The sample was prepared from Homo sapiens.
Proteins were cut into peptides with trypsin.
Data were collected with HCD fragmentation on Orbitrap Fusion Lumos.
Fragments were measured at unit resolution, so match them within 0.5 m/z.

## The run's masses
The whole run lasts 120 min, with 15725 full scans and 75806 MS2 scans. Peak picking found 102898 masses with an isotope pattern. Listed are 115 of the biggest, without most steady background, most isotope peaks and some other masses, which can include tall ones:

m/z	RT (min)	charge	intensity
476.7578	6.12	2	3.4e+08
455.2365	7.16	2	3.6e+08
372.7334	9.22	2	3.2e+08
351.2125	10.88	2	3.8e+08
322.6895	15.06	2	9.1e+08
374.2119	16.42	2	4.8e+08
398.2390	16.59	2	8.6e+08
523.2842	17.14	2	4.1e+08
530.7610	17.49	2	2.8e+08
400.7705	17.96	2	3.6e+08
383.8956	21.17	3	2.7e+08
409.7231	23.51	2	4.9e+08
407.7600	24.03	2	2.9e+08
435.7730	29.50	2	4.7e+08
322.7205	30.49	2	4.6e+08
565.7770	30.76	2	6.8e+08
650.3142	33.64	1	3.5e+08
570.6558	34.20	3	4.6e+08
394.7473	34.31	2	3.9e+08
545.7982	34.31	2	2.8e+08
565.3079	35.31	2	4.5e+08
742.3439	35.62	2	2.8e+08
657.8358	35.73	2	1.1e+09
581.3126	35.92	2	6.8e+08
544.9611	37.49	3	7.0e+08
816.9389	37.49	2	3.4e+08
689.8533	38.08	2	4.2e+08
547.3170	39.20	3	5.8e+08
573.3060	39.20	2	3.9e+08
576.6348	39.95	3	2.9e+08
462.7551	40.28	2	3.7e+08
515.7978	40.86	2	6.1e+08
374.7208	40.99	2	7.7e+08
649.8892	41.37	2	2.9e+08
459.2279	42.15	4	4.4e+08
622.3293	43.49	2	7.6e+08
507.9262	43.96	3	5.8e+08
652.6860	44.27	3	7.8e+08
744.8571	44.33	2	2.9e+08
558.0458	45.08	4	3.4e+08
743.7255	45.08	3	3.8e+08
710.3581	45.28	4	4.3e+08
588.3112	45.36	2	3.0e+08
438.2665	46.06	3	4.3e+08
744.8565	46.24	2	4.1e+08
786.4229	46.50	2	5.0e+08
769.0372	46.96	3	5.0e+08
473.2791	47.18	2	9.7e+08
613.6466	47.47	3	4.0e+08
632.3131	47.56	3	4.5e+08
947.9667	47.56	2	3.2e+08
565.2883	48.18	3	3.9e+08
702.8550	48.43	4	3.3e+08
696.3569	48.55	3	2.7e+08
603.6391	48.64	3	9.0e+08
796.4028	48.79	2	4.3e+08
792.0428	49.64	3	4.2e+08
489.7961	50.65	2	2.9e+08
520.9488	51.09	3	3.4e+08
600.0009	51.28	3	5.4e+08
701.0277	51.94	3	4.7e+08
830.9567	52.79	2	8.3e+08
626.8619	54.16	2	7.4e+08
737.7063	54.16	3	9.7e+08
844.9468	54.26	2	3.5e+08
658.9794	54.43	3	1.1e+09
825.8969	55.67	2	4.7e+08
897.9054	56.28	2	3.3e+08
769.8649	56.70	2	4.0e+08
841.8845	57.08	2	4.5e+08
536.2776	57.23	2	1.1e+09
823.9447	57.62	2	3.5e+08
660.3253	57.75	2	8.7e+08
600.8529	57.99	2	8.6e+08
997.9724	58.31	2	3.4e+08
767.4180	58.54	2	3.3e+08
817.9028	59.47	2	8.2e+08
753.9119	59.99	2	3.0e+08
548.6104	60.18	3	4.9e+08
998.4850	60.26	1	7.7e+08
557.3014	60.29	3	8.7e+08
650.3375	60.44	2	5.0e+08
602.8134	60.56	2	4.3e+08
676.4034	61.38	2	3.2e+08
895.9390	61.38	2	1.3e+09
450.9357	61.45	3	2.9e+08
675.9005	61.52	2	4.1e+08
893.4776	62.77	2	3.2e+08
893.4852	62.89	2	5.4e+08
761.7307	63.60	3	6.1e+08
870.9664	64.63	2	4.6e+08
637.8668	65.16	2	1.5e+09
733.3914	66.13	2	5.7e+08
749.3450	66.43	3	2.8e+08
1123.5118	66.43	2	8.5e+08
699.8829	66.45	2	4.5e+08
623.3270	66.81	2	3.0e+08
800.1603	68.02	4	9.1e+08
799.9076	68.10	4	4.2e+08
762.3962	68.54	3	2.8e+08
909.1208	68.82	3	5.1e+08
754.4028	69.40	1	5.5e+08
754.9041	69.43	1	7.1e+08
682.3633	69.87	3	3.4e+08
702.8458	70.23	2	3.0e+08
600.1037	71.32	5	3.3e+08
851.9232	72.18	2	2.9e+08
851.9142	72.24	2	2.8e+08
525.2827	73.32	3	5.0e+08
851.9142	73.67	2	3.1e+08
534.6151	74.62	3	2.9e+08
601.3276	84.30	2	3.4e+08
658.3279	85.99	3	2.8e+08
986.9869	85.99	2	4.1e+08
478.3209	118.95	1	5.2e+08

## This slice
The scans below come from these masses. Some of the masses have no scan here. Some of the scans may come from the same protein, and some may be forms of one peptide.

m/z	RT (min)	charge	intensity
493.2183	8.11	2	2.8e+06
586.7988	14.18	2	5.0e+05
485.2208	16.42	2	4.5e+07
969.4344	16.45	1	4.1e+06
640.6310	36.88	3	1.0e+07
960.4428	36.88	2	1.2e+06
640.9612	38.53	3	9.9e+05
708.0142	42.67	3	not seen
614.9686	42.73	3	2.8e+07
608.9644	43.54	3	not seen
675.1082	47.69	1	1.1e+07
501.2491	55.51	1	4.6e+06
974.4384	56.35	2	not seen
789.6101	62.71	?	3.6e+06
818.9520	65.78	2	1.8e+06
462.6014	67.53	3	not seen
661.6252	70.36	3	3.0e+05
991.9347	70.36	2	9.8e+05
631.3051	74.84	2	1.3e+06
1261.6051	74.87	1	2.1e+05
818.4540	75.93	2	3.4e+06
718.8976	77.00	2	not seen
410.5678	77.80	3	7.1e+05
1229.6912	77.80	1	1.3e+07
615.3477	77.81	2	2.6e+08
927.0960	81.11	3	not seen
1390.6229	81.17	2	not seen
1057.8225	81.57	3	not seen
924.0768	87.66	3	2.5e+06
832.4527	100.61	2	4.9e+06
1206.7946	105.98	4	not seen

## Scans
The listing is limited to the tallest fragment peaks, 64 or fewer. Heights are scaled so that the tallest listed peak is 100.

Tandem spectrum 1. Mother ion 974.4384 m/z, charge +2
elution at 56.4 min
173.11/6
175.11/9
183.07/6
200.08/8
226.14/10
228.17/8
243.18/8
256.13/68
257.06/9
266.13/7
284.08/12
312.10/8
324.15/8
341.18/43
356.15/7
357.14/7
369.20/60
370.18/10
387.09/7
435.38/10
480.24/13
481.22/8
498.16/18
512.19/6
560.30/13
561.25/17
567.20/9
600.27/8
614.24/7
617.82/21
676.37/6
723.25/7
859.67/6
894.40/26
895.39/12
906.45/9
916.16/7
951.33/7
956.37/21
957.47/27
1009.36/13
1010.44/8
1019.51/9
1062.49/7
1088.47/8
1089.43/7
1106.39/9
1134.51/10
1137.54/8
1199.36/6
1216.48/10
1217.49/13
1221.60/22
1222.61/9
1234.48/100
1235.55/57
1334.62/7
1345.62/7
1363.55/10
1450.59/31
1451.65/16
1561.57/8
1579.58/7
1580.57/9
Putative IDs:
#1 [Formyl]-INLESEPQDGNYFEHK (strong, 85%)
Peak identities:
y2	284.08
y4	560.30
y5	723.25
y7	894.40
y8	1009.36
y9	1137.54
y10	1234.48
y10^2+	617.82
y11	1363.55
y12	1450.59
y13	1579.58
b2	256.13
b3	369.20
b4	498.16
y2-H2O	266.13
y10-H2O	1216.48
y10-NH3	1217.49
y11-H2O	1345.62
y13-H2O	1561.57
b4-H2O	480.24
b5-H2O	567.20
a2	228.17
a3	341.18
b3 isotope	370.18
y7 isotope	895.39
y8 isotope	1010.44
y10 isotope	1235.55
y12 isotope	1451.65

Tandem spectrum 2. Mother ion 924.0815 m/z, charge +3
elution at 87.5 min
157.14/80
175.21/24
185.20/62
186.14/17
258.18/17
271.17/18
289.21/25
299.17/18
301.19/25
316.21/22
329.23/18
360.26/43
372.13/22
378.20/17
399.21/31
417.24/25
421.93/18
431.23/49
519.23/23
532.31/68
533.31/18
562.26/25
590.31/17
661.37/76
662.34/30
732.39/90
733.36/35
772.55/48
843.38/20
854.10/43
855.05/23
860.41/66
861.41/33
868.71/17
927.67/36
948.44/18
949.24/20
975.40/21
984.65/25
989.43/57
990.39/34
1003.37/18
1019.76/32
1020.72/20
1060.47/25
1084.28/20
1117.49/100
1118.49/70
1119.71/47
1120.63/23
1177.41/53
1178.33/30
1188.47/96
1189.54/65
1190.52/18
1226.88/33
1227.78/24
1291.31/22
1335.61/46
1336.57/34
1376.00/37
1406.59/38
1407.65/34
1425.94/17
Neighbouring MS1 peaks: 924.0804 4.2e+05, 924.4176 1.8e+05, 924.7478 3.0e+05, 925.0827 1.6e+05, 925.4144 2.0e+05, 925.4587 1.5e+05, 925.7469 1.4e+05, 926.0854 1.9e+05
Putative IDs:
#1 AIMTYVSC[Trioxidation]FYHAFAGAEQAETAANR (strong, 85%)
Peak identities:
y1	175.21
y2	289.21
y3	360.26
y4	431.23
y5	532.31
y6	661.37
y7	732.39
y8	860.41
y9	989.43
y10	1060.47
y11	1117.49
y12	1188.47
y13	1335.61
y14	1406.59
y15^2+	772.55
y16^2+	854.10
y17^2+	927.67
y18^2+	1003.37
y21^2+	1177.41
b2	185.20
b3	316.21
b4	417.24
b18^2+	1019.76
y2-H2O	271.17
y8-NH3	843.38
b3-NH3	299.17
b4-H2O	399.21
b5-H2O	562.26
a2 or y1-H2O	157.14
y5 isotope	533.31
y6 isotope	662.34
y7 isotope	733.36
y8 isotope	861.41
y9 isotope	990.39
y11 isotope	1118.49
y12 isotope	1189.54
y13 isotope	1336.57
y14 isotope	1407.65

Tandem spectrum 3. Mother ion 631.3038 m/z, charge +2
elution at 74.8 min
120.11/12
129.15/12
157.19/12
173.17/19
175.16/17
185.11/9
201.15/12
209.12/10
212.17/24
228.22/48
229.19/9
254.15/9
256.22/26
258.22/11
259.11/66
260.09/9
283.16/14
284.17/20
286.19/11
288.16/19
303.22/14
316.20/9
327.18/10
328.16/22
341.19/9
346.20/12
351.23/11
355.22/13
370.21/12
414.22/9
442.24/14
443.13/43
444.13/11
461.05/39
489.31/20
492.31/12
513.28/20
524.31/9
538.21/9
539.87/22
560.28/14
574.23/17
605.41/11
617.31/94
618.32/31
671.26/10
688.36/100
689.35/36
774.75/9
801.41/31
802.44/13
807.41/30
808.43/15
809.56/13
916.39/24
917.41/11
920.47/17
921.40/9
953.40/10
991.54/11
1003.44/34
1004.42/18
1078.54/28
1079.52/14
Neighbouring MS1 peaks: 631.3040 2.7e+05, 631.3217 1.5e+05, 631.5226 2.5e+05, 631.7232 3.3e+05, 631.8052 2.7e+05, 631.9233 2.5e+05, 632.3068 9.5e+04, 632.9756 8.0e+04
Putative IDs:
#1 [Formyl]-MVSDIAGAWQR (strong, 90%)
Peak identities:
y1	175.16
y2	303.22
y3	489.31
y4	560.28
y5	617.31
y6	688.36
y7	801.41
y8	916.39
y9	1003.44
b2	259.11
b3	346.20
b4	461.05
b5	574.23
y1-H2O	157.19
y6-NH3	671.26
b3-H2O	328.16
b4-H2O	443.13
b4-H2O isotope	444.13
y5 isotope	618.32
y6 isotope	689.35
y7 isotope	802.44
y8 isotope	917.41
y9 isotope	1004.42

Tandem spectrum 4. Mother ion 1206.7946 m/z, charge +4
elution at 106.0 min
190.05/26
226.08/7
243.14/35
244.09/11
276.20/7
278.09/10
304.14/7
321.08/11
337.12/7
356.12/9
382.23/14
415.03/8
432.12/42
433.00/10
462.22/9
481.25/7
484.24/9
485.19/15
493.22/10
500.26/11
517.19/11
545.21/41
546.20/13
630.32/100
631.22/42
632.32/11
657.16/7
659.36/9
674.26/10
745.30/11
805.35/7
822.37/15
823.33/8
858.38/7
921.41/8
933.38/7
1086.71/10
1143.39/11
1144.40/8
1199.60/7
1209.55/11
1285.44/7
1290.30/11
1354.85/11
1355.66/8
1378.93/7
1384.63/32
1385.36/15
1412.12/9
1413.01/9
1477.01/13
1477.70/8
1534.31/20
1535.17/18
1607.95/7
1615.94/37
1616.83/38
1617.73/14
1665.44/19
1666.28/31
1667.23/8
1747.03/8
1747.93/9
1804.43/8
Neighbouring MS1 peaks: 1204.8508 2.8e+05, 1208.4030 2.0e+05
Putative IDs:
#1 [Acetyl]-M[Oxidation]NQIEPGVQYNYVYDEDEYMIQEEEWDRDLLLDPAWEK (strong, 90%)
Peak identities:
y3	462.22
y5	630.32
y6	745.30
y7	858.38
y10	1199.60
y17^2+	1086.71
y18^2+	1143.39
y20^2+	1290.30
y21^2+	1354.85
y22^2+	1412.12
y23^2+	1477.01
y24^2+	1534.31
y25^2+	1615.94
y26^2+	1665.44
y27^2+	1747.03
y33^3+	1384.63
b1	190.05
b2	304.14
b3	432.12
b4	545.21
b5	674.26
b3-NH3	415.03
b5-NH3	657.16
b12-H2O	1477.70
a4	517.19
b3 isotope	433.00
b4 isotope	546.20
y5 isotope	631.22

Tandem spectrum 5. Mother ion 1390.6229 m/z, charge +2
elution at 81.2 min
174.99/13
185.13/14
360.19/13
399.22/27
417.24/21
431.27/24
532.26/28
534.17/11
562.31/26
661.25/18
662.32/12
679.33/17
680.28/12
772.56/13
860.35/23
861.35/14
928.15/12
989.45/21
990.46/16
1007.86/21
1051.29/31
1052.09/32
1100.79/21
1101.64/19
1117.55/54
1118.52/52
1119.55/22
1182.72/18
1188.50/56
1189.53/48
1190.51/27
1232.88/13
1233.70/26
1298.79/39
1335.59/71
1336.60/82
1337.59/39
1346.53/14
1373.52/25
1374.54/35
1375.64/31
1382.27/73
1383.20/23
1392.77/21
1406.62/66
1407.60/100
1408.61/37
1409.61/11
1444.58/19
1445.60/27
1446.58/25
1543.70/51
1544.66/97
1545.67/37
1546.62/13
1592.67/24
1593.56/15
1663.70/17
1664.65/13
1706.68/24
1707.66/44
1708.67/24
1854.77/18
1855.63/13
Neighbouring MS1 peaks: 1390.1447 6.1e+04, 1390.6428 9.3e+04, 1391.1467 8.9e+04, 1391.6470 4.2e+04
Against scan 2, the neutral mass is about 10.01 Da heavier. Recurring here: that scan's b2, b4, y1, y3, y4, y5 and y17^2+. Shifted by that mass, divided by the ion's charge: scan 2's y21^2+ to 1182.72.
Putative IDs:
#1 AIMTYVSC[Carbamidomethyl]FYHAFAGAEQ[Deamidated]AETAANR (moderate, 70%)
Peak identities:
y1	174.99
y3	360.19
y4	431.27
y5	532.26
y8	861.35
y9	990.46
y11	1118.52
y12	1189.53
y13	1336.60
y14	1407.60
y15	1544.66
y16	1707.66
y17	1854.77
y17^2+	928.15
y18^2+	1007.86
y19^2+	1051.29
y21^2+	1182.72
y23^2+	1298.79
b2	185.13
b4	417.24
b6	679.33
b11	1373.52
b12	1444.58
b15^2+	860.35
b4-H2O	399.22
b5-H2O	562.31
y6 or b6-H2O	661.25
y11 isotope	1119.55
y12 isotope	1190.51
y13 isotope	1337.59
y14 isotope	1408.61
y15 isotope	1545.67
y16 isotope	1708.67
y17 isotope	1855.63

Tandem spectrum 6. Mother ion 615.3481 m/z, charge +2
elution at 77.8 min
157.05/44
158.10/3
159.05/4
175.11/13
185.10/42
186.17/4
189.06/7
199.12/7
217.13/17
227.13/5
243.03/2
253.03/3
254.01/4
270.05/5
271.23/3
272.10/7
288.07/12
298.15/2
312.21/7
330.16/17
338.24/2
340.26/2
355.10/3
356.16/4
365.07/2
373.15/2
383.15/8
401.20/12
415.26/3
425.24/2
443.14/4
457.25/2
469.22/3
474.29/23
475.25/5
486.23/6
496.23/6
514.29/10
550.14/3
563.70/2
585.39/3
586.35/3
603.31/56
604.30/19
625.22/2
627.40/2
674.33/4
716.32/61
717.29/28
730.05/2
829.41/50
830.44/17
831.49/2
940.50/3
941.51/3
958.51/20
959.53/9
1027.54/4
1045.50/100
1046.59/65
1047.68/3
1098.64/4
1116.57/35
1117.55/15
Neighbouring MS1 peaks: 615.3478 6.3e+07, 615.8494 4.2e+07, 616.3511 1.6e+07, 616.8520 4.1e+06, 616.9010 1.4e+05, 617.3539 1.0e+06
Putative IDs:
#1 LASELLEWIR (very strong, 99%)
Peak identities:
y1	175.11
y2	288.07
y3	474.29
y4	603.31
y5	716.32
y6	829.41
y6^2+	415.26
y7	958.51
y8	1045.50
y9	1116.57
b2	185.10
b3	272.10
b4	401.20
b5	514.29
b6	627.40
y3-NH3	457.25
y4-H2O	585.39
y7-H2O	940.50
y9-H2O	1098.64
b4-H2O	383.15
b5-H2O	496.23
a4	373.15
a5	486.23
a2 or y1-H2O	157.05
imm. W	159.05
y3 isotope	475.25
y4 isotope	604.30
y5 isotope	717.29
y6 isotope	830.44
y7 isotope	959.53
y8 isotope	1046.59
y9 isotope	1117.55

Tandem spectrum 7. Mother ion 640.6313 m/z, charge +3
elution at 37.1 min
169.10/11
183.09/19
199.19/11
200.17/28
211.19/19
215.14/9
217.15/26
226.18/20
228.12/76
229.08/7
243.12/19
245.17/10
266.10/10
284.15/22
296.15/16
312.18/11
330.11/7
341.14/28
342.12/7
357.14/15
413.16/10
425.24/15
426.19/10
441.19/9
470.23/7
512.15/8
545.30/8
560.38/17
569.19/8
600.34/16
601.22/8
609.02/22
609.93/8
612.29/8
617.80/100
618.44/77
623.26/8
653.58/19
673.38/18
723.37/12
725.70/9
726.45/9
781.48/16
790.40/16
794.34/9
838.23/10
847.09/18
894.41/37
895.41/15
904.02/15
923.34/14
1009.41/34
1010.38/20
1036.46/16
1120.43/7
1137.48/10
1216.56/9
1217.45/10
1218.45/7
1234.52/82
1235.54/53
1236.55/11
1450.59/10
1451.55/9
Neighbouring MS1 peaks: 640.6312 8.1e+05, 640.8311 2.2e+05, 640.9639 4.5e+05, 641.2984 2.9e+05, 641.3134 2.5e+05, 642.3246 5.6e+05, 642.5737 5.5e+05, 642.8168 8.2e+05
Against scan 1, this peptide measures about 27.99 Da lighter. The peaks in common include that scan's y2, y5, y7, y8, y9, y10, y10^2+ and y12. Shifted by that mass: that scan's b2 to 228.12, b3 to 341.14, b4 to 470.23.
Putative IDs:
#1 INLESEPQDGNYFEHK (very strong, 99%)
Peak identities:
y2	284.15
y3	413.16
y5	723.37
y7	894.41
y8	1009.41
y9	1137.48
y9^2+	569.19
y10	1234.52
y10^2+	617.80
y12	1450.59
y12^2+	725.70
y13^2+	790.40
y14^2+	847.09
y15^2+	904.02
b2	228.12
b3	341.14
b4	470.23
y2-H2O	266.10
y9-NH3	1120.43
y10-H2O	1216.56
y11-H2O^2+	673.38
y13-H2O^2+	781.48
a2	200.17
y4 or y9-H2O^2+	560.38
y7 isotope	895.41
y8 isotope	1010.38
y10 isotope	1235.54
y12 isotope	1451.55

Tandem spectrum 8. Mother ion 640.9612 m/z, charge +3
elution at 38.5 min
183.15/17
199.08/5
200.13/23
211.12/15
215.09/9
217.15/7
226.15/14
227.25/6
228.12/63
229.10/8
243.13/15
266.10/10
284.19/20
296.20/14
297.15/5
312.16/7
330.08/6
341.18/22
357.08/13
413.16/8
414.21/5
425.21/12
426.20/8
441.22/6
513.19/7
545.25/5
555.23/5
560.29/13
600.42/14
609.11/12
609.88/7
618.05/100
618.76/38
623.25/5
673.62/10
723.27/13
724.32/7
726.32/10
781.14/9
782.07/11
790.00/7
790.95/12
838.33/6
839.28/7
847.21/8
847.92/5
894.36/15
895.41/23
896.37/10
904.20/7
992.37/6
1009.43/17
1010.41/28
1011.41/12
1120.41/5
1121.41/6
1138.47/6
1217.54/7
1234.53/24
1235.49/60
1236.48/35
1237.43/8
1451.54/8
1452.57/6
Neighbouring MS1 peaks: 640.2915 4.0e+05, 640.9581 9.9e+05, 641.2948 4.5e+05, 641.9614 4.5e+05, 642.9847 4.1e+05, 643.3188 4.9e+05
Against scan 7, this peptide measures about 0.99 Da heavier. Recurring here: scan 7's b2, b3, y2, y3, y5, y10^2+ and y14^2+.
Putative IDs:
#1 INLESEPQDGN[Deamidated]YFEHK (strong, 85%)
#2 INLESEPQ[Deamidated]DGNYFEHK (very weak, 10%)
Peak identities, assuming the first:
y2	284.19
y3	413.16
y4	560.29
y5	723.27
y6	838.33
y7	895.41
y8	1010.41
y9	1138.47
y10	1235.49
y10^2+	618.05
y12	1451.54
y12^2+	726.32
y13^2+	790.95
y14^2+	847.21
b2	228.12
b3	341.18
y2-H2O	266.10
y8-H2O	992.37
y9-H2O	1120.41
y9-NH3	1121.41
y10-H2O	1217.54
b2-NH3	211.12
b9-NH3	1009.43
a2	200.13
y5 isotope	724.32
y7 isotope	896.37
y8 isotope	1011.41
y10 isotope	1236.48
y12 isotope	1452.57

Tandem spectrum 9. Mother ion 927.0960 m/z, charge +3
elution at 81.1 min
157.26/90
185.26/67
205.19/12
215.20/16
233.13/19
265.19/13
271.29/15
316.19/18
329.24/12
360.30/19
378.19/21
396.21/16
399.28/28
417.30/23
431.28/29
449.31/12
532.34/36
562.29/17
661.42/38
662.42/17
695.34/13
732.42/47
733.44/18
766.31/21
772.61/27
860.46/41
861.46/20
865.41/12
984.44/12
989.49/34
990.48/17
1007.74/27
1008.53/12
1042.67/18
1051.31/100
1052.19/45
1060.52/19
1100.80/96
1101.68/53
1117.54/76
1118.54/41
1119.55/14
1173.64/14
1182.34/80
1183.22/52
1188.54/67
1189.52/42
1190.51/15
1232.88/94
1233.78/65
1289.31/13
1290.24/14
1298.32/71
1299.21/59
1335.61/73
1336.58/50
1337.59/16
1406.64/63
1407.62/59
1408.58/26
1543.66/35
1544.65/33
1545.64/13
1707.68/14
Compared with scan 2, the neutral mass is about 9.04 Da heavier. Shared peaks include scan 2's y8, y9, y10, y11, y12, y13, y14 and y15^2+. Moved by the same mass, divided by the ion's charge: scan 2's y18^2+ to 1007.74, y21^2+ to 1182.34.
Putative IDs:
#1 AIMTYVSC[Carbamidomethyl]FYHAFAGAEQAETAANR (very strong, 99%)
Peak identities:
y3	360.30
y4	431.28
y5	532.34
y6	661.42
y7	732.42
y8	860.46
y9	989.49
y10	1060.52
y11	1117.54
y12	1188.54
y13	1335.61
y14	1406.64
y15	1543.66
y15^2+	772.61
y18^2+	1007.74
y19^2+	1051.31
y20^2+	1100.80
y21^2+	1182.34
y22^2+	1232.88
y23^2+	1298.32
b2	185.26
b3	316.19
b4	417.30
b7	766.31
y23-H2O^2+	1289.31
b4-H2O	399.28
b5-H2O	562.29
a2 or y1-H2O	157.26
y6 isotope	662.42
y7 isotope	733.44
y8 isotope	861.46
y9 isotope	990.48
y11 isotope	1118.54
y12 isotope	1189.52
y13 isotope	1336.58
y14 isotope	1407.62
y15 isotope	1544.65

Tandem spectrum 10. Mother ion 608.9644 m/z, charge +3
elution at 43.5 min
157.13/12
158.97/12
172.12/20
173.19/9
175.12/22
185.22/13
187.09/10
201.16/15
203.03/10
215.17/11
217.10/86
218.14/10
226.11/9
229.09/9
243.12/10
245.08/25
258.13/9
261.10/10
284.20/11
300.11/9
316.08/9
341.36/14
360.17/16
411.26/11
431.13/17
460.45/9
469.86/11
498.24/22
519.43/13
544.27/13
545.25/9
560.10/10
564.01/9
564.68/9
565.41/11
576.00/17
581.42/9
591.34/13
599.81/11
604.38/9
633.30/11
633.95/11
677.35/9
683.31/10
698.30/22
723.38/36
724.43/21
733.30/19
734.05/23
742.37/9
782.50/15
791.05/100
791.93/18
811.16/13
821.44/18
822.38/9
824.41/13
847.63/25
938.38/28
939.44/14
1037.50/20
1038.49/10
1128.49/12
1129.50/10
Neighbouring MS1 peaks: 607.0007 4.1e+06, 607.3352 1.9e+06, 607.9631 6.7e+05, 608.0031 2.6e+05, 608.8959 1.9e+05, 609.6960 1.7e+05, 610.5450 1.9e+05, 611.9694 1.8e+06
Putative IDs:
#1 MLDAEDIVNTPKPD[Dehydrated]ER (moderate, 65%)
#2 MLDAEDIVNTPKPDE[Dehydrated]R (very weak, 25%)
Peak identities, assuming the first:
y1	175.12
y3^2+	201.16
y4	498.24
y6	723.38
y7	824.41
y8	938.38
y8^2+	469.86
y9	1037.50
y9^2+	519.43
y10^2+	576.00
y11^2+	633.30
y12^2+	698.30
y13^2+	733.30
y14^2+	791.05
y15^2+	847.63
b2	245.08
b3	360.17
b4	431.13
y1-H2O	157.13
a2	217.10
y6 isotope	724.43
y8 isotope	939.44
y9 isotope	1038.49

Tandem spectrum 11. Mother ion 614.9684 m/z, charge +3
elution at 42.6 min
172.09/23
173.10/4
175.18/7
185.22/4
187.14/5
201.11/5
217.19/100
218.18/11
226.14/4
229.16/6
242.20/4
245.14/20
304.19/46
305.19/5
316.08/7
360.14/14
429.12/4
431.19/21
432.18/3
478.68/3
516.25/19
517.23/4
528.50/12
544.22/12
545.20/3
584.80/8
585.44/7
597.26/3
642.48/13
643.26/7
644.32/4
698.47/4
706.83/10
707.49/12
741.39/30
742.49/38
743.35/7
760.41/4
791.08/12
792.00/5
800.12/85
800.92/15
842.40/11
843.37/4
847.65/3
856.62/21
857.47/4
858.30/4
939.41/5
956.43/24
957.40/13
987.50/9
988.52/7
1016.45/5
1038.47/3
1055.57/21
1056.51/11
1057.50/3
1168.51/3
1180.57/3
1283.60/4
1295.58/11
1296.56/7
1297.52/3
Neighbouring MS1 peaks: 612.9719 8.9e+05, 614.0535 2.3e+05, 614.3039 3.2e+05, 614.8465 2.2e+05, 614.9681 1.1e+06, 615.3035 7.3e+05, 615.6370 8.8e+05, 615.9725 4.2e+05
Putative IDs:
#1 MLDAEDIVNTPKPDER (very strong, 99%)
Peak identities:
y1	175.18
y2	304.19
y4	516.25
y6	741.39
y7	842.40
y8	956.43
y8^2+	478.68
y9	1055.57
y9^2+	528.50
y10	1168.51
y10^2+	584.80
y11	1283.60
y11^2+	642.48
y12^2+	706.83
y13^2+	742.49
y14^2+	800.12
y15^2+	856.62
b2	245.14
b3	360.14
b4	431.19
y8-NH3	939.41
y14-H2O^2+	791.08
a2	217.19
b4 isotope	432.18
y4 isotope	517.23
y7 isotope	843.37
y8 isotope	957.40
y9 isotope	1056.51

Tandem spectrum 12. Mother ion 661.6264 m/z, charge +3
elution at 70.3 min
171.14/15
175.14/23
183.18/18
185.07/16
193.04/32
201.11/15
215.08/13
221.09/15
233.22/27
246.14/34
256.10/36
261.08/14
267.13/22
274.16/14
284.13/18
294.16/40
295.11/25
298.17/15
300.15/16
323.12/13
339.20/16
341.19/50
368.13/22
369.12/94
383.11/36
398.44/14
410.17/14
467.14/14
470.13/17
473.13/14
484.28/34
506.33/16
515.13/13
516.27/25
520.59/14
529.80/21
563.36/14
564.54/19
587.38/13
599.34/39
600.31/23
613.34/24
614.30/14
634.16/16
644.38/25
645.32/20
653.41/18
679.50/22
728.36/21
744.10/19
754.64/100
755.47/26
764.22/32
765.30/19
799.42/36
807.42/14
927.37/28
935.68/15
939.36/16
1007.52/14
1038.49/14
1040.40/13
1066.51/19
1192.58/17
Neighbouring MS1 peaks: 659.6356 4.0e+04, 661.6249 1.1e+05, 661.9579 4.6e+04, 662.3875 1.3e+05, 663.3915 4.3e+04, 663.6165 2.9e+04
Putative IDs:
#1 GYFFIEGELYC[Trioxidation]ETHAR (strong, 90%)
Peak identities:
y1	175.14
y2	246.14
y3	383.11
y4	484.28
y5	613.34
y6	764.22
y7	927.37
y8	1040.40
b2	221.09
b3	368.13
b4	515.13
y13-H2O^2+	799.42
b9-H2O	1038.49
a2	193.04
y6 isotope	765.30

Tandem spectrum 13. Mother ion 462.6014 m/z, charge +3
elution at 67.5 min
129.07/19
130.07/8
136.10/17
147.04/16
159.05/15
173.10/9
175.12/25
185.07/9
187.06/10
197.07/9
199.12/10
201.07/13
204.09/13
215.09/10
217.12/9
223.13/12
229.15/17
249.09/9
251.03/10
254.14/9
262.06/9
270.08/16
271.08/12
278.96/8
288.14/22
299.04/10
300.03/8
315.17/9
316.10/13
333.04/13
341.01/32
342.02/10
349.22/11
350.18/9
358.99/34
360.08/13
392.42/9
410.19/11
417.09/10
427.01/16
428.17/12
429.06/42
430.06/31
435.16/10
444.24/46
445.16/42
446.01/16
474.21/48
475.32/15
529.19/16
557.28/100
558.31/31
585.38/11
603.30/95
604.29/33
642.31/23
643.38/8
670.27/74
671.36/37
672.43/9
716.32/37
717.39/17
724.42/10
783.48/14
Against scan 6, the neutral mass is about 156.10 Da heavier. Recurring here: scan 6's y1, y2, y3, y4 and y5. Shifted by that mass: that scan's b4 to 557.28 (b5 here), b5 to 670.27 (b6 here), b6 to 783.48 (b7 here).
Putative IDs:
#1 RLASELLEWIR (very strong, 99%)
Peak identities:
y1	175.12
y2	288.14
y3	474.21
y4	603.30
y5	716.32
y5^2+	358.99
b5	557.28
b6	670.27
b7	783.48
b7^2+	392.42
b4-H2O	410.19
a1	129.07
b2 or y2-H2O	270.08
imm. W	159.05
y3 isotope	475.32
b5 isotope	558.31
y4 isotope	604.29
b6 isotope	671.36
y5 isotope	717.39

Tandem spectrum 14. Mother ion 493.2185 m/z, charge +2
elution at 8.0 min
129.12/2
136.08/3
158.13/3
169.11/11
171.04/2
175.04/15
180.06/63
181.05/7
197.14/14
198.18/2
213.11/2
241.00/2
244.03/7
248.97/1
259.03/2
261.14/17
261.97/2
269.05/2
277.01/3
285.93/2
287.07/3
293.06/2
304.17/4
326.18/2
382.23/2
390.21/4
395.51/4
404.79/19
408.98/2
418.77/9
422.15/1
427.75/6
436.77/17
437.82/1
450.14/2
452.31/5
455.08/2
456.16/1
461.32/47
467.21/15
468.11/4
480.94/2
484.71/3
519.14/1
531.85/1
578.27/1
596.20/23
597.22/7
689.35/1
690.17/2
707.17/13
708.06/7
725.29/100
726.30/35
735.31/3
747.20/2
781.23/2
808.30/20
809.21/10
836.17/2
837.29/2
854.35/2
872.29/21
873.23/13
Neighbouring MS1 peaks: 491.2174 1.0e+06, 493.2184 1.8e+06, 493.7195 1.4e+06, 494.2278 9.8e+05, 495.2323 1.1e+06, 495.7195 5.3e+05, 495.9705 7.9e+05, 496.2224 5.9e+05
Putative IDs:
#1 LM[Oxidation]EEYER (very strong, 98%)
Peak identities:
y1	175.04
y2	304.17
y3	467.21
y4	596.20
y5	725.29
y6	872.29
y6^2+	436.77
b2	261.14
b3	390.21
y1-NH3	158.13
y2-NH3	287.07
y6-H2O	854.35
b2-NH3	244.03
imm. Y	136.08
y3 isotope	468.11
y4 isotope	597.22
y5 isotope	726.30
y6 isotope	873.23

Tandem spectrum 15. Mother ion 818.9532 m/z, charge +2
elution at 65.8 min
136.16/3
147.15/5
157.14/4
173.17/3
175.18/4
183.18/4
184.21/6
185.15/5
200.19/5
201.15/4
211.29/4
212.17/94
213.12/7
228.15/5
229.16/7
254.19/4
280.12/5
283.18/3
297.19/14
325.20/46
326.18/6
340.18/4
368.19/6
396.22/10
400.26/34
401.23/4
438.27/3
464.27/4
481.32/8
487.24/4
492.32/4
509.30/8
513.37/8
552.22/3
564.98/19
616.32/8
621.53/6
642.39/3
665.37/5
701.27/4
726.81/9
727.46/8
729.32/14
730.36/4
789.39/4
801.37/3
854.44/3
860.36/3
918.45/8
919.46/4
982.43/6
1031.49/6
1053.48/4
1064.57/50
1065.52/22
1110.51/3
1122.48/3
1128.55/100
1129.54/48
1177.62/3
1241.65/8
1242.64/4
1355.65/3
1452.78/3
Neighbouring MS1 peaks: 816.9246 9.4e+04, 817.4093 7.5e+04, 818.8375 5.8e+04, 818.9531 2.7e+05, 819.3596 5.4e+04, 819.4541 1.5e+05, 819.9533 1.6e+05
Putative IDs:
#1 LAPNIPLEM[Oxidation]ELPGVK (very strong, 99%)
Peak identities:
y1	147.15
y4	400.26
y5	513.37
y6	642.39
y7	789.39
y8	918.45
y9	1031.49
y10	1128.55
y10^2+	564.98
y11	1241.65
y11^2+	621.53
y12	1355.65
y13	1452.78
y13^2+	726.81
b2	185.15
b4	396.22
b5	509.30
y2-H2O	228.15
y2-NH3	229.16
y10-H2O	1110.51
b5-NH3	492.32
a2	157.14
a3	254.19
a4	368.19
a5	481.32
y4 isotope	401.23
y8 isotope	919.46
y10 isotope	1129.54
y11 isotope	1242.64

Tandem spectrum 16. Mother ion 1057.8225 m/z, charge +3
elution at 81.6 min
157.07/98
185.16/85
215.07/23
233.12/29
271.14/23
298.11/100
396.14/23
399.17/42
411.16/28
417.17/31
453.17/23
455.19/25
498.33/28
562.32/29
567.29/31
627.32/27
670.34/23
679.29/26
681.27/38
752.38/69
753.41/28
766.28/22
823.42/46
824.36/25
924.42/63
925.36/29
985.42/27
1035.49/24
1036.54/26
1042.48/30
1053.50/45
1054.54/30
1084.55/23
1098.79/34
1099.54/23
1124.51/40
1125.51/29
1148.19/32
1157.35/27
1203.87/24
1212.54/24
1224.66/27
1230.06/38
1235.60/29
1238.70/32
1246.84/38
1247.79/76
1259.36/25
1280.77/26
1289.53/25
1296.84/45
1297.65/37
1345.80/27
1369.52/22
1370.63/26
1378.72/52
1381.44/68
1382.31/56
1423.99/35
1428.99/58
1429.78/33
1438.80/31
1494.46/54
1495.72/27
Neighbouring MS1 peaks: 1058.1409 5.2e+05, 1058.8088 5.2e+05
Relative to scan 2, the neutral mass is about 401.22 Da heavier. The peaks in common include scan 2's b2 and b4. Moved by the same mass, divided by the ion's charge: that scan's y18^2+ to 1203.87 (y21^2+ here).
Putative IDs:
#1 AIMTYVSC[Carbamidomethyl]FYHAFAGAEQAETAANRIC[Trioxidation]K (strong, 85%)
Peak identities:
y2	298.11
y3	411.16
y4	567.29
y5	681.27
y6	752.38
y7	823.42
y8	924.42
y9	1053.50
y10	1124.51
y21^2+	1203.87
y23^2+	1296.84
y25^2+	1428.99
y26^2+	1494.46
b2	185.16
b4	417.17
b6	679.29
b7	766.28
b25^2+	1381.44
y9-H2O	1035.49
y9-NH3	1036.54
y11-NH3	1235.60
b4-H2O	399.17
b5-H2O	562.32
a2	157.07
y6 isotope	753.41
y7 isotope	824.36
y8 isotope	925.36
y9 isotope	1054.54
y10 isotope	1125.51

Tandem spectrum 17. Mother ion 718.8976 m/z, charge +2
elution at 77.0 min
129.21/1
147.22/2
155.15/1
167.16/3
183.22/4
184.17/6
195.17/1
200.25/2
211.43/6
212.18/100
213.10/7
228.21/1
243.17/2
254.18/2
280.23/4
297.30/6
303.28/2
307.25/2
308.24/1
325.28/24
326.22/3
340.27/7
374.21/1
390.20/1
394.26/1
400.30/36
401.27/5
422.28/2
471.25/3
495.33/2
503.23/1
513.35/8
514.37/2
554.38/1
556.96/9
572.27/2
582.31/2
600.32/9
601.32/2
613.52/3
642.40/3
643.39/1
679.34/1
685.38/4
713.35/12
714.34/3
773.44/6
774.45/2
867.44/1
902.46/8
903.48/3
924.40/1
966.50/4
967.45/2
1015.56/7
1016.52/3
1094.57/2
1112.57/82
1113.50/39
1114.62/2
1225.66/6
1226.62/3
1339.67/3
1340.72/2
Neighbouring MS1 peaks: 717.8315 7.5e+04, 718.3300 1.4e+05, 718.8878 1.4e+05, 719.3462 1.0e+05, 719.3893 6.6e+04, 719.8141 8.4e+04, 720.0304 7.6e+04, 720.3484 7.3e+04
Relative to scan 15, this peptide measures about 200.11 Da lighter. Shared peaks include that scan's y4, y5 and y6.
Putative IDs:
#1 PNIPLEMELPGVK (very strong, 99%)
Peak identities:
y4	400.30
y5	513.35
y6	642.40
y7	773.44
y8	902.46
y9	1015.56
y10	1112.57
y10^2+	556.96
y11	1225.66
y11^2+	613.52
y12	1339.67
b2	212.18
b3	325.28
b4	422.28
a2	184.17
a3	297.30
y4 isotope	401.27
y5 isotope	514.37
y6 isotope	643.39
y7 isotope	774.45
y8 isotope	903.48
y9 isotope	1016.52
y10 isotope	1113.50
y11 isotope	1226.62
y12 isotope	1340.72

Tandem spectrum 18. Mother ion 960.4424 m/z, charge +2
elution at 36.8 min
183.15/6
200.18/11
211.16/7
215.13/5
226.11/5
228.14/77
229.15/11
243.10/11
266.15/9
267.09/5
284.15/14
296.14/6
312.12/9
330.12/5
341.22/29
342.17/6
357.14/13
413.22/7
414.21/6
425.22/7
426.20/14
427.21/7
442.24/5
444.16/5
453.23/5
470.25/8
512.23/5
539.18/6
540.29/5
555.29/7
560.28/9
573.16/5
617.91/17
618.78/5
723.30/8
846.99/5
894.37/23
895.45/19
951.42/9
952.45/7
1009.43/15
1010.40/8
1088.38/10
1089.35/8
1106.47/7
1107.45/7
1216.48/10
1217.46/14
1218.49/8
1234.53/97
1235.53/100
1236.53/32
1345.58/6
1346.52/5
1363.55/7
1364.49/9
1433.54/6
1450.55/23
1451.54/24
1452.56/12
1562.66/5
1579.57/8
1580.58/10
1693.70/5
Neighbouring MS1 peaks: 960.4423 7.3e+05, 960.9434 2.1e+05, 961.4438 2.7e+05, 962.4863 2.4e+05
The same neutral mass as scan 7, at another charge and at about the same time. The peaks in common include scan 7's y3, y5, y7, y8, y10, y10^2+, y12 and y14^2+.
Putative IDs:
#1 INLESEPQDGNYFEHK (very strong, 99%)
Peak identities:
y2	284.15
y3	413.22
y4	560.28
y5	723.30
y7	894.37
y8	1009.43
y10	1234.53
y10^2+	617.91
y11	1363.55
y12	1450.55
y13	1579.57
y14^2+	846.99
b2	228.14
b3	341.22
b4	470.25
y2-H2O	266.15
y10-H2O	1216.48
y10-NH3	1217.46
y11-H2O	1345.58
y12-NH3	1433.54
y13-NH3	1562.66
b2-NH3	211.16
b4-NH3	453.23
b5-H2O	539.18
a2	200.18
a4	442.24
precursor-H2O^2+	951.42
y8 isotope	1010.40
y10-NH3 isotope	1218.49
y12 isotope	1451.54

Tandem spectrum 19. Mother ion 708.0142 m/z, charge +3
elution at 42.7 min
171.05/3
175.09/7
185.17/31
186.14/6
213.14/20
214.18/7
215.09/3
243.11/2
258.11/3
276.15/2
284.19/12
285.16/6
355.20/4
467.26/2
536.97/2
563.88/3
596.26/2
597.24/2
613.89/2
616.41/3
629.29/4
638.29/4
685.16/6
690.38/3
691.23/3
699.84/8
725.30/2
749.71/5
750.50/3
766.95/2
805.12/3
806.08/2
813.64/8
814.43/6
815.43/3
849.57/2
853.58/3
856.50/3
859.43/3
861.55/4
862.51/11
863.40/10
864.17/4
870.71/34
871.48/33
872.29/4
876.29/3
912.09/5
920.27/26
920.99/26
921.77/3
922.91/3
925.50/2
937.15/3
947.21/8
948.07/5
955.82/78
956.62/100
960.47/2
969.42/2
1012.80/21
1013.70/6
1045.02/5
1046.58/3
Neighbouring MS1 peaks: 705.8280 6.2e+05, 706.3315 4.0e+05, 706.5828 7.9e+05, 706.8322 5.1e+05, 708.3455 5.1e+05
Relative to scan 14, the neutral mass is about 1136.60 Da heavier. Recurring here: scan 14's y1, y3, y4 and y5.
Putative IDs:
#1 VLAVNQENERLMEEYER (very strong, 99%)
Peak identities:
y1	175.09
y3	467.26
y4	596.26
y5	725.30
y7	969.42
y13^2+	870.71
y14^2+	920.27
y15^2+	955.82
b2	213.14
b3	284.19
a2	185.17

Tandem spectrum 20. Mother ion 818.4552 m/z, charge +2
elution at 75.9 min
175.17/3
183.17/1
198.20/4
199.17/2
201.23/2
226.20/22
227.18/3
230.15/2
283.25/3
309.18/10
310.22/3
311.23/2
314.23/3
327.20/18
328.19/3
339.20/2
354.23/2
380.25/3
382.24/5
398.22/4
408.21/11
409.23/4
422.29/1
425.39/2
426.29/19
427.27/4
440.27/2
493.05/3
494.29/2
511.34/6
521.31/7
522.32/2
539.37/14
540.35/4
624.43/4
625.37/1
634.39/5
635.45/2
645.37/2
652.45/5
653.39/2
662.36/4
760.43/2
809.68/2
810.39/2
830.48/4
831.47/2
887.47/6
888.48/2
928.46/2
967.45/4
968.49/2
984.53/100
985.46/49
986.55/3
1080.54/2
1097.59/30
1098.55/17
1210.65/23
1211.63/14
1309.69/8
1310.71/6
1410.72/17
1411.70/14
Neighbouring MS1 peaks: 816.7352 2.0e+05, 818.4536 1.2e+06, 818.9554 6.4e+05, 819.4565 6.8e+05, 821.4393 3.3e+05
Putative IDs:
#1 PQTVILPGPAPWGFR (very strong, 99%)
Peak identities:
y1	175.17
y5	662.36
y7	830.48
y8	887.47
y9	984.53
y10	1097.59
y11	1210.65
y12	1309.69
y13	1410.72
b2	226.20
b3	327.20
b4	426.29
b5	539.37
b6	652.45
y9-NH3	967.45
y10-NH3	1080.54
b3-H2O	309.18
b4-H2O	408.21
b5-H2O	521.31
b6-H2O	634.39
a2	198.20
a4	398.22
a5	511.34
a6	624.43
precursor-H2O^2+	809.68
b4 isotope	427.27
b5 isotope	540.35
b6 isotope	653.39
y7 isotope	831.47
y8 isotope	888.48
y9-NH3 isotope	968.49
y9 isotope	985.46
y10 isotope	1098.55
y11 isotope	1211.63
y12 isotope	1310.71
y13 isotope	1411.70

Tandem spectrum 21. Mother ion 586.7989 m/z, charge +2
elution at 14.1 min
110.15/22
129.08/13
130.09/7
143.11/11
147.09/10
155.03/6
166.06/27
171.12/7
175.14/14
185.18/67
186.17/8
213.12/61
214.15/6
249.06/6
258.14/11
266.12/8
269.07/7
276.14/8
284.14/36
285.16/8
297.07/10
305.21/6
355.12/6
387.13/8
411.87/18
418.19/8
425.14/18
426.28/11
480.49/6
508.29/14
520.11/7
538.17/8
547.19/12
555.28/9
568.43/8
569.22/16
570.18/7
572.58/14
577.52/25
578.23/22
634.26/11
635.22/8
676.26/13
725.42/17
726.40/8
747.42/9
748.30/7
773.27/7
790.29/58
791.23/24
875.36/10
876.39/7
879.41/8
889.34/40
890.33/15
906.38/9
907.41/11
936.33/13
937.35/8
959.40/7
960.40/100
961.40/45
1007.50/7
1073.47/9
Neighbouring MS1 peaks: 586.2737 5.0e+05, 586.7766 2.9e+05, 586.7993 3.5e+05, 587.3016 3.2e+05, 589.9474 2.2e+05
Compared with scan 19, this peptide measures about 949.44 Da lighter. Recurring here: that scan's b2, b3 and y1.
Putative IDs:
#1 VLAVNQ[Deamidated]ENER (strong, 95%)
Peak identities:
y1	175.14
y3	418.19
y4	547.19
y5	676.26
y6	790.29
y7	889.34
y8	960.40
y9	1073.47
b2	213.12
b3	284.14
y6-NH3	773.27
b3-H2O	266.12
a2	185.18
a4	355.12
y6 isotope	791.23
y7 isotope	890.33
y8 isotope	961.40

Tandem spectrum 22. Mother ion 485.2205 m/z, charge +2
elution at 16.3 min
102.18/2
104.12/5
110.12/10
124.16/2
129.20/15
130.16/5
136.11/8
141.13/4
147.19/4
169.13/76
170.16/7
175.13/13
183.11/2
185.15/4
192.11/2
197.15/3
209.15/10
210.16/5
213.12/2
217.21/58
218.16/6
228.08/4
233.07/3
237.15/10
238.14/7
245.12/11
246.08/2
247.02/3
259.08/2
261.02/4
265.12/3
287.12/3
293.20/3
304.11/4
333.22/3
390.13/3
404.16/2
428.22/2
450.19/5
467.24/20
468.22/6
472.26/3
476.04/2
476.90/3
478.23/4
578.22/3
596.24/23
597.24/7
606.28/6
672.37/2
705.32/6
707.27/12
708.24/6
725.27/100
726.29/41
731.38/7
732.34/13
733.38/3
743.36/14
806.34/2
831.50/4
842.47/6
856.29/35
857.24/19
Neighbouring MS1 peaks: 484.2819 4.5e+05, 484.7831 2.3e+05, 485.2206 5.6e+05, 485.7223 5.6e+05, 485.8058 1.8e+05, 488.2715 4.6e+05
Compared with scan 14, this peptide measures about 16.00 Da lighter. Shared peaks include scan 14's y1, y2, y3, y4 and y5. Moved by the same mass: that scan's b2 to 245.12, y6 to 856.29.
Putative IDs:
#1 LMEEYER (very strong, 98%)
Peak identities:
y1	175.13
y2	304.11
y3	467.24
y4	596.24
y5	725.27
y6	856.29
b2	245.12
y2-NH3	287.12
y3-NH3	450.19
y4-H2O	578.22
y5-H2O	707.27
a2	217.21
imm. M	104.12
imm. Y	136.11
y3 isotope	468.22
y4 isotope	597.24
y5 isotope	726.29
y6 isotope	857.24

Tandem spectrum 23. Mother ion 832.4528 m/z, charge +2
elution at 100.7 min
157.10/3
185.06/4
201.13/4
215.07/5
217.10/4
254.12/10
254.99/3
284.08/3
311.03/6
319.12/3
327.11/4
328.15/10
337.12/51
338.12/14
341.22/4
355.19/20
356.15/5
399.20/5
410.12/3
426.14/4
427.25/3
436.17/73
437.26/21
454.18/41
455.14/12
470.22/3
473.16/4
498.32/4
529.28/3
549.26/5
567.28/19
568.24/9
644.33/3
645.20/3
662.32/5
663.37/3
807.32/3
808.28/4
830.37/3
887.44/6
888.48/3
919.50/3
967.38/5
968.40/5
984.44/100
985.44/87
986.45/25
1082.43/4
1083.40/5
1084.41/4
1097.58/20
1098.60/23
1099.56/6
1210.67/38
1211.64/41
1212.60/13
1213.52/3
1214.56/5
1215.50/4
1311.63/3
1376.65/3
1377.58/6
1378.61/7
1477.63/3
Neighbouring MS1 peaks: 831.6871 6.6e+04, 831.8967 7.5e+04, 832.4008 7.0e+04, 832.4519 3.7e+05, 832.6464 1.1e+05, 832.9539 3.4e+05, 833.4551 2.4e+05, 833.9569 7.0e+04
Against scan 20, the neutral mass is about 28.00 Da heavier. Recurring here: that scan's y7, y8, y9, y10 and y11. Moved by the same mass: scan 20's b2 to 254.12, b3 to 355.19, b4 to 454.18, b5 to 567.28.
Putative IDs:
#1 [Formyl]-PQTVILPGPAPWGFR (strong, 85%)
Peak identities:
y7	830.37
y8	887.44
y9	984.44
y10	1097.58
y11	1210.67
b2	254.12
b3	355.19
b4	454.18
b5	567.28
b11	1099.56
y1-H2O	157.10
y5-H2O	644.33
y9-NH3	967.38
b3-H2O	337.12
b4-H2O	436.17
a3	327.11
a4	426.14
b3 isotope	356.15
b4 isotope	455.14
b5 isotope	568.24
y8 isotope	888.48

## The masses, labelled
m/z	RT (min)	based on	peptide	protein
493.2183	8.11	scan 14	LM[Oxidation]EEYER	ACTN2
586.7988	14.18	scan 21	VLAVNQ[Deamidated]ENER	ACTN2
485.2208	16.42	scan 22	LMEEYER	ACTN2
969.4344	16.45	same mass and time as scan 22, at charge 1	LMEEYER	ACTN2
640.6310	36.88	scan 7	INLESEPQDGNYFEHK	PDLIM3
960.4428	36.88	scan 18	INLESEPQDGNYFEHK	PDLIM3
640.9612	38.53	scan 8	INLESEPQDGN[Deamidated]YFEHK (site uncertain)	PDLIM3
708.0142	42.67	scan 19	VLAVNQENERLMEEYER	ACTN2
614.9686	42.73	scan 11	MLDAEDIVNTPKPDER	ACTN2
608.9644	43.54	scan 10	MLDAEDIVNTPKPD[Dehydrated]ER (site uncertain)	ACTN2
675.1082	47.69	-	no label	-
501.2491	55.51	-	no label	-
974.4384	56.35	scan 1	[Formyl]-INLESEPQDGNYFEHK	PDLIM3
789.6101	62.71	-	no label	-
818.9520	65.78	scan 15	LAPNIPLEM[Oxidation]ELPGVK	PDLIM3
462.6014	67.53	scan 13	RLASELLEWIR	ACTN2
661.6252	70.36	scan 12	GYFFIEGELYC[Trioxidation]ETHAR	PDLIM3
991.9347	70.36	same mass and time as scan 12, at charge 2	GYFFIEGELYC[Trioxidation]ETHAR	PDLIM3
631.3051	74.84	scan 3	[Formyl]-MVSDIAGAWQR	ACTN2
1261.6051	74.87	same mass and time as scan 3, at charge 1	[Formyl]-MVSDIAGAWQR	ACTN2
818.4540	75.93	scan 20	PQTVILPGPAPWGFR	PDLIM3
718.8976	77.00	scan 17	PNIPLEMELPGVK	PDLIM3
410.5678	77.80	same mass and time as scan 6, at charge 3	LASELLEWIR	ACTN2 (or a close relative)
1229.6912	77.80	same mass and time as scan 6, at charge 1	LASELLEWIR	ACTN2 (or a close relative)
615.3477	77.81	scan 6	LASELLEWIR	ACTN2 (or a close relative)
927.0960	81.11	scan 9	AIMTYVSC[Carbamidomethyl]FYHAFAGAEQAETAANR	ACTN2 (or a close relative)
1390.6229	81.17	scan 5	AIMTYVSC[Carbamidomethyl]FYHAFAGAEQ[Deamidated]AETAANR (uncertain)	ACTN2 (or a close relative), if the peptide is right
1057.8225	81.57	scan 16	AIMTYVSC[Carbamidomethyl]FYHAFAGAEQAETAANRIC[Trioxidation]K	ACTN2 (or a close relative)
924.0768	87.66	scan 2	AIMTYVSC[Trioxidation]FYHAFAGAEQAETAANR	ACTN2 (or a close relative)
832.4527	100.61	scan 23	[Formyl]-PQTVILPGPAPWGFR	PDLIM3
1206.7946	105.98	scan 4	[Acetyl]-M[Oxidation]NQIEPGVQYNYVYDEDEYMIQEEEWDRDLLLDPAWEK	ACTN2

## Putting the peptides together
- Scans 1, 7, 8, 12, 15, 17, 18, 20 and 23: 5 peptides of PDZ and LIM domain protein 3 (PDLIM3, Q53GG5). These scans cover residues 2-16, 103-118, 170-184 and 331-346 of its 364 residues.
- Scans 2, 3, 4, 6, 9, 10, 11, 13, 14, 16, 19, 21 and 22: 10 peptides of Alpha-actinin-2 (ACTN2, P35609). These scans cover residues 1-38, 228-298 and 367-377 of its 894 residues. 3 of the peptides could also come from a close relative. Scan 5 may belong here too.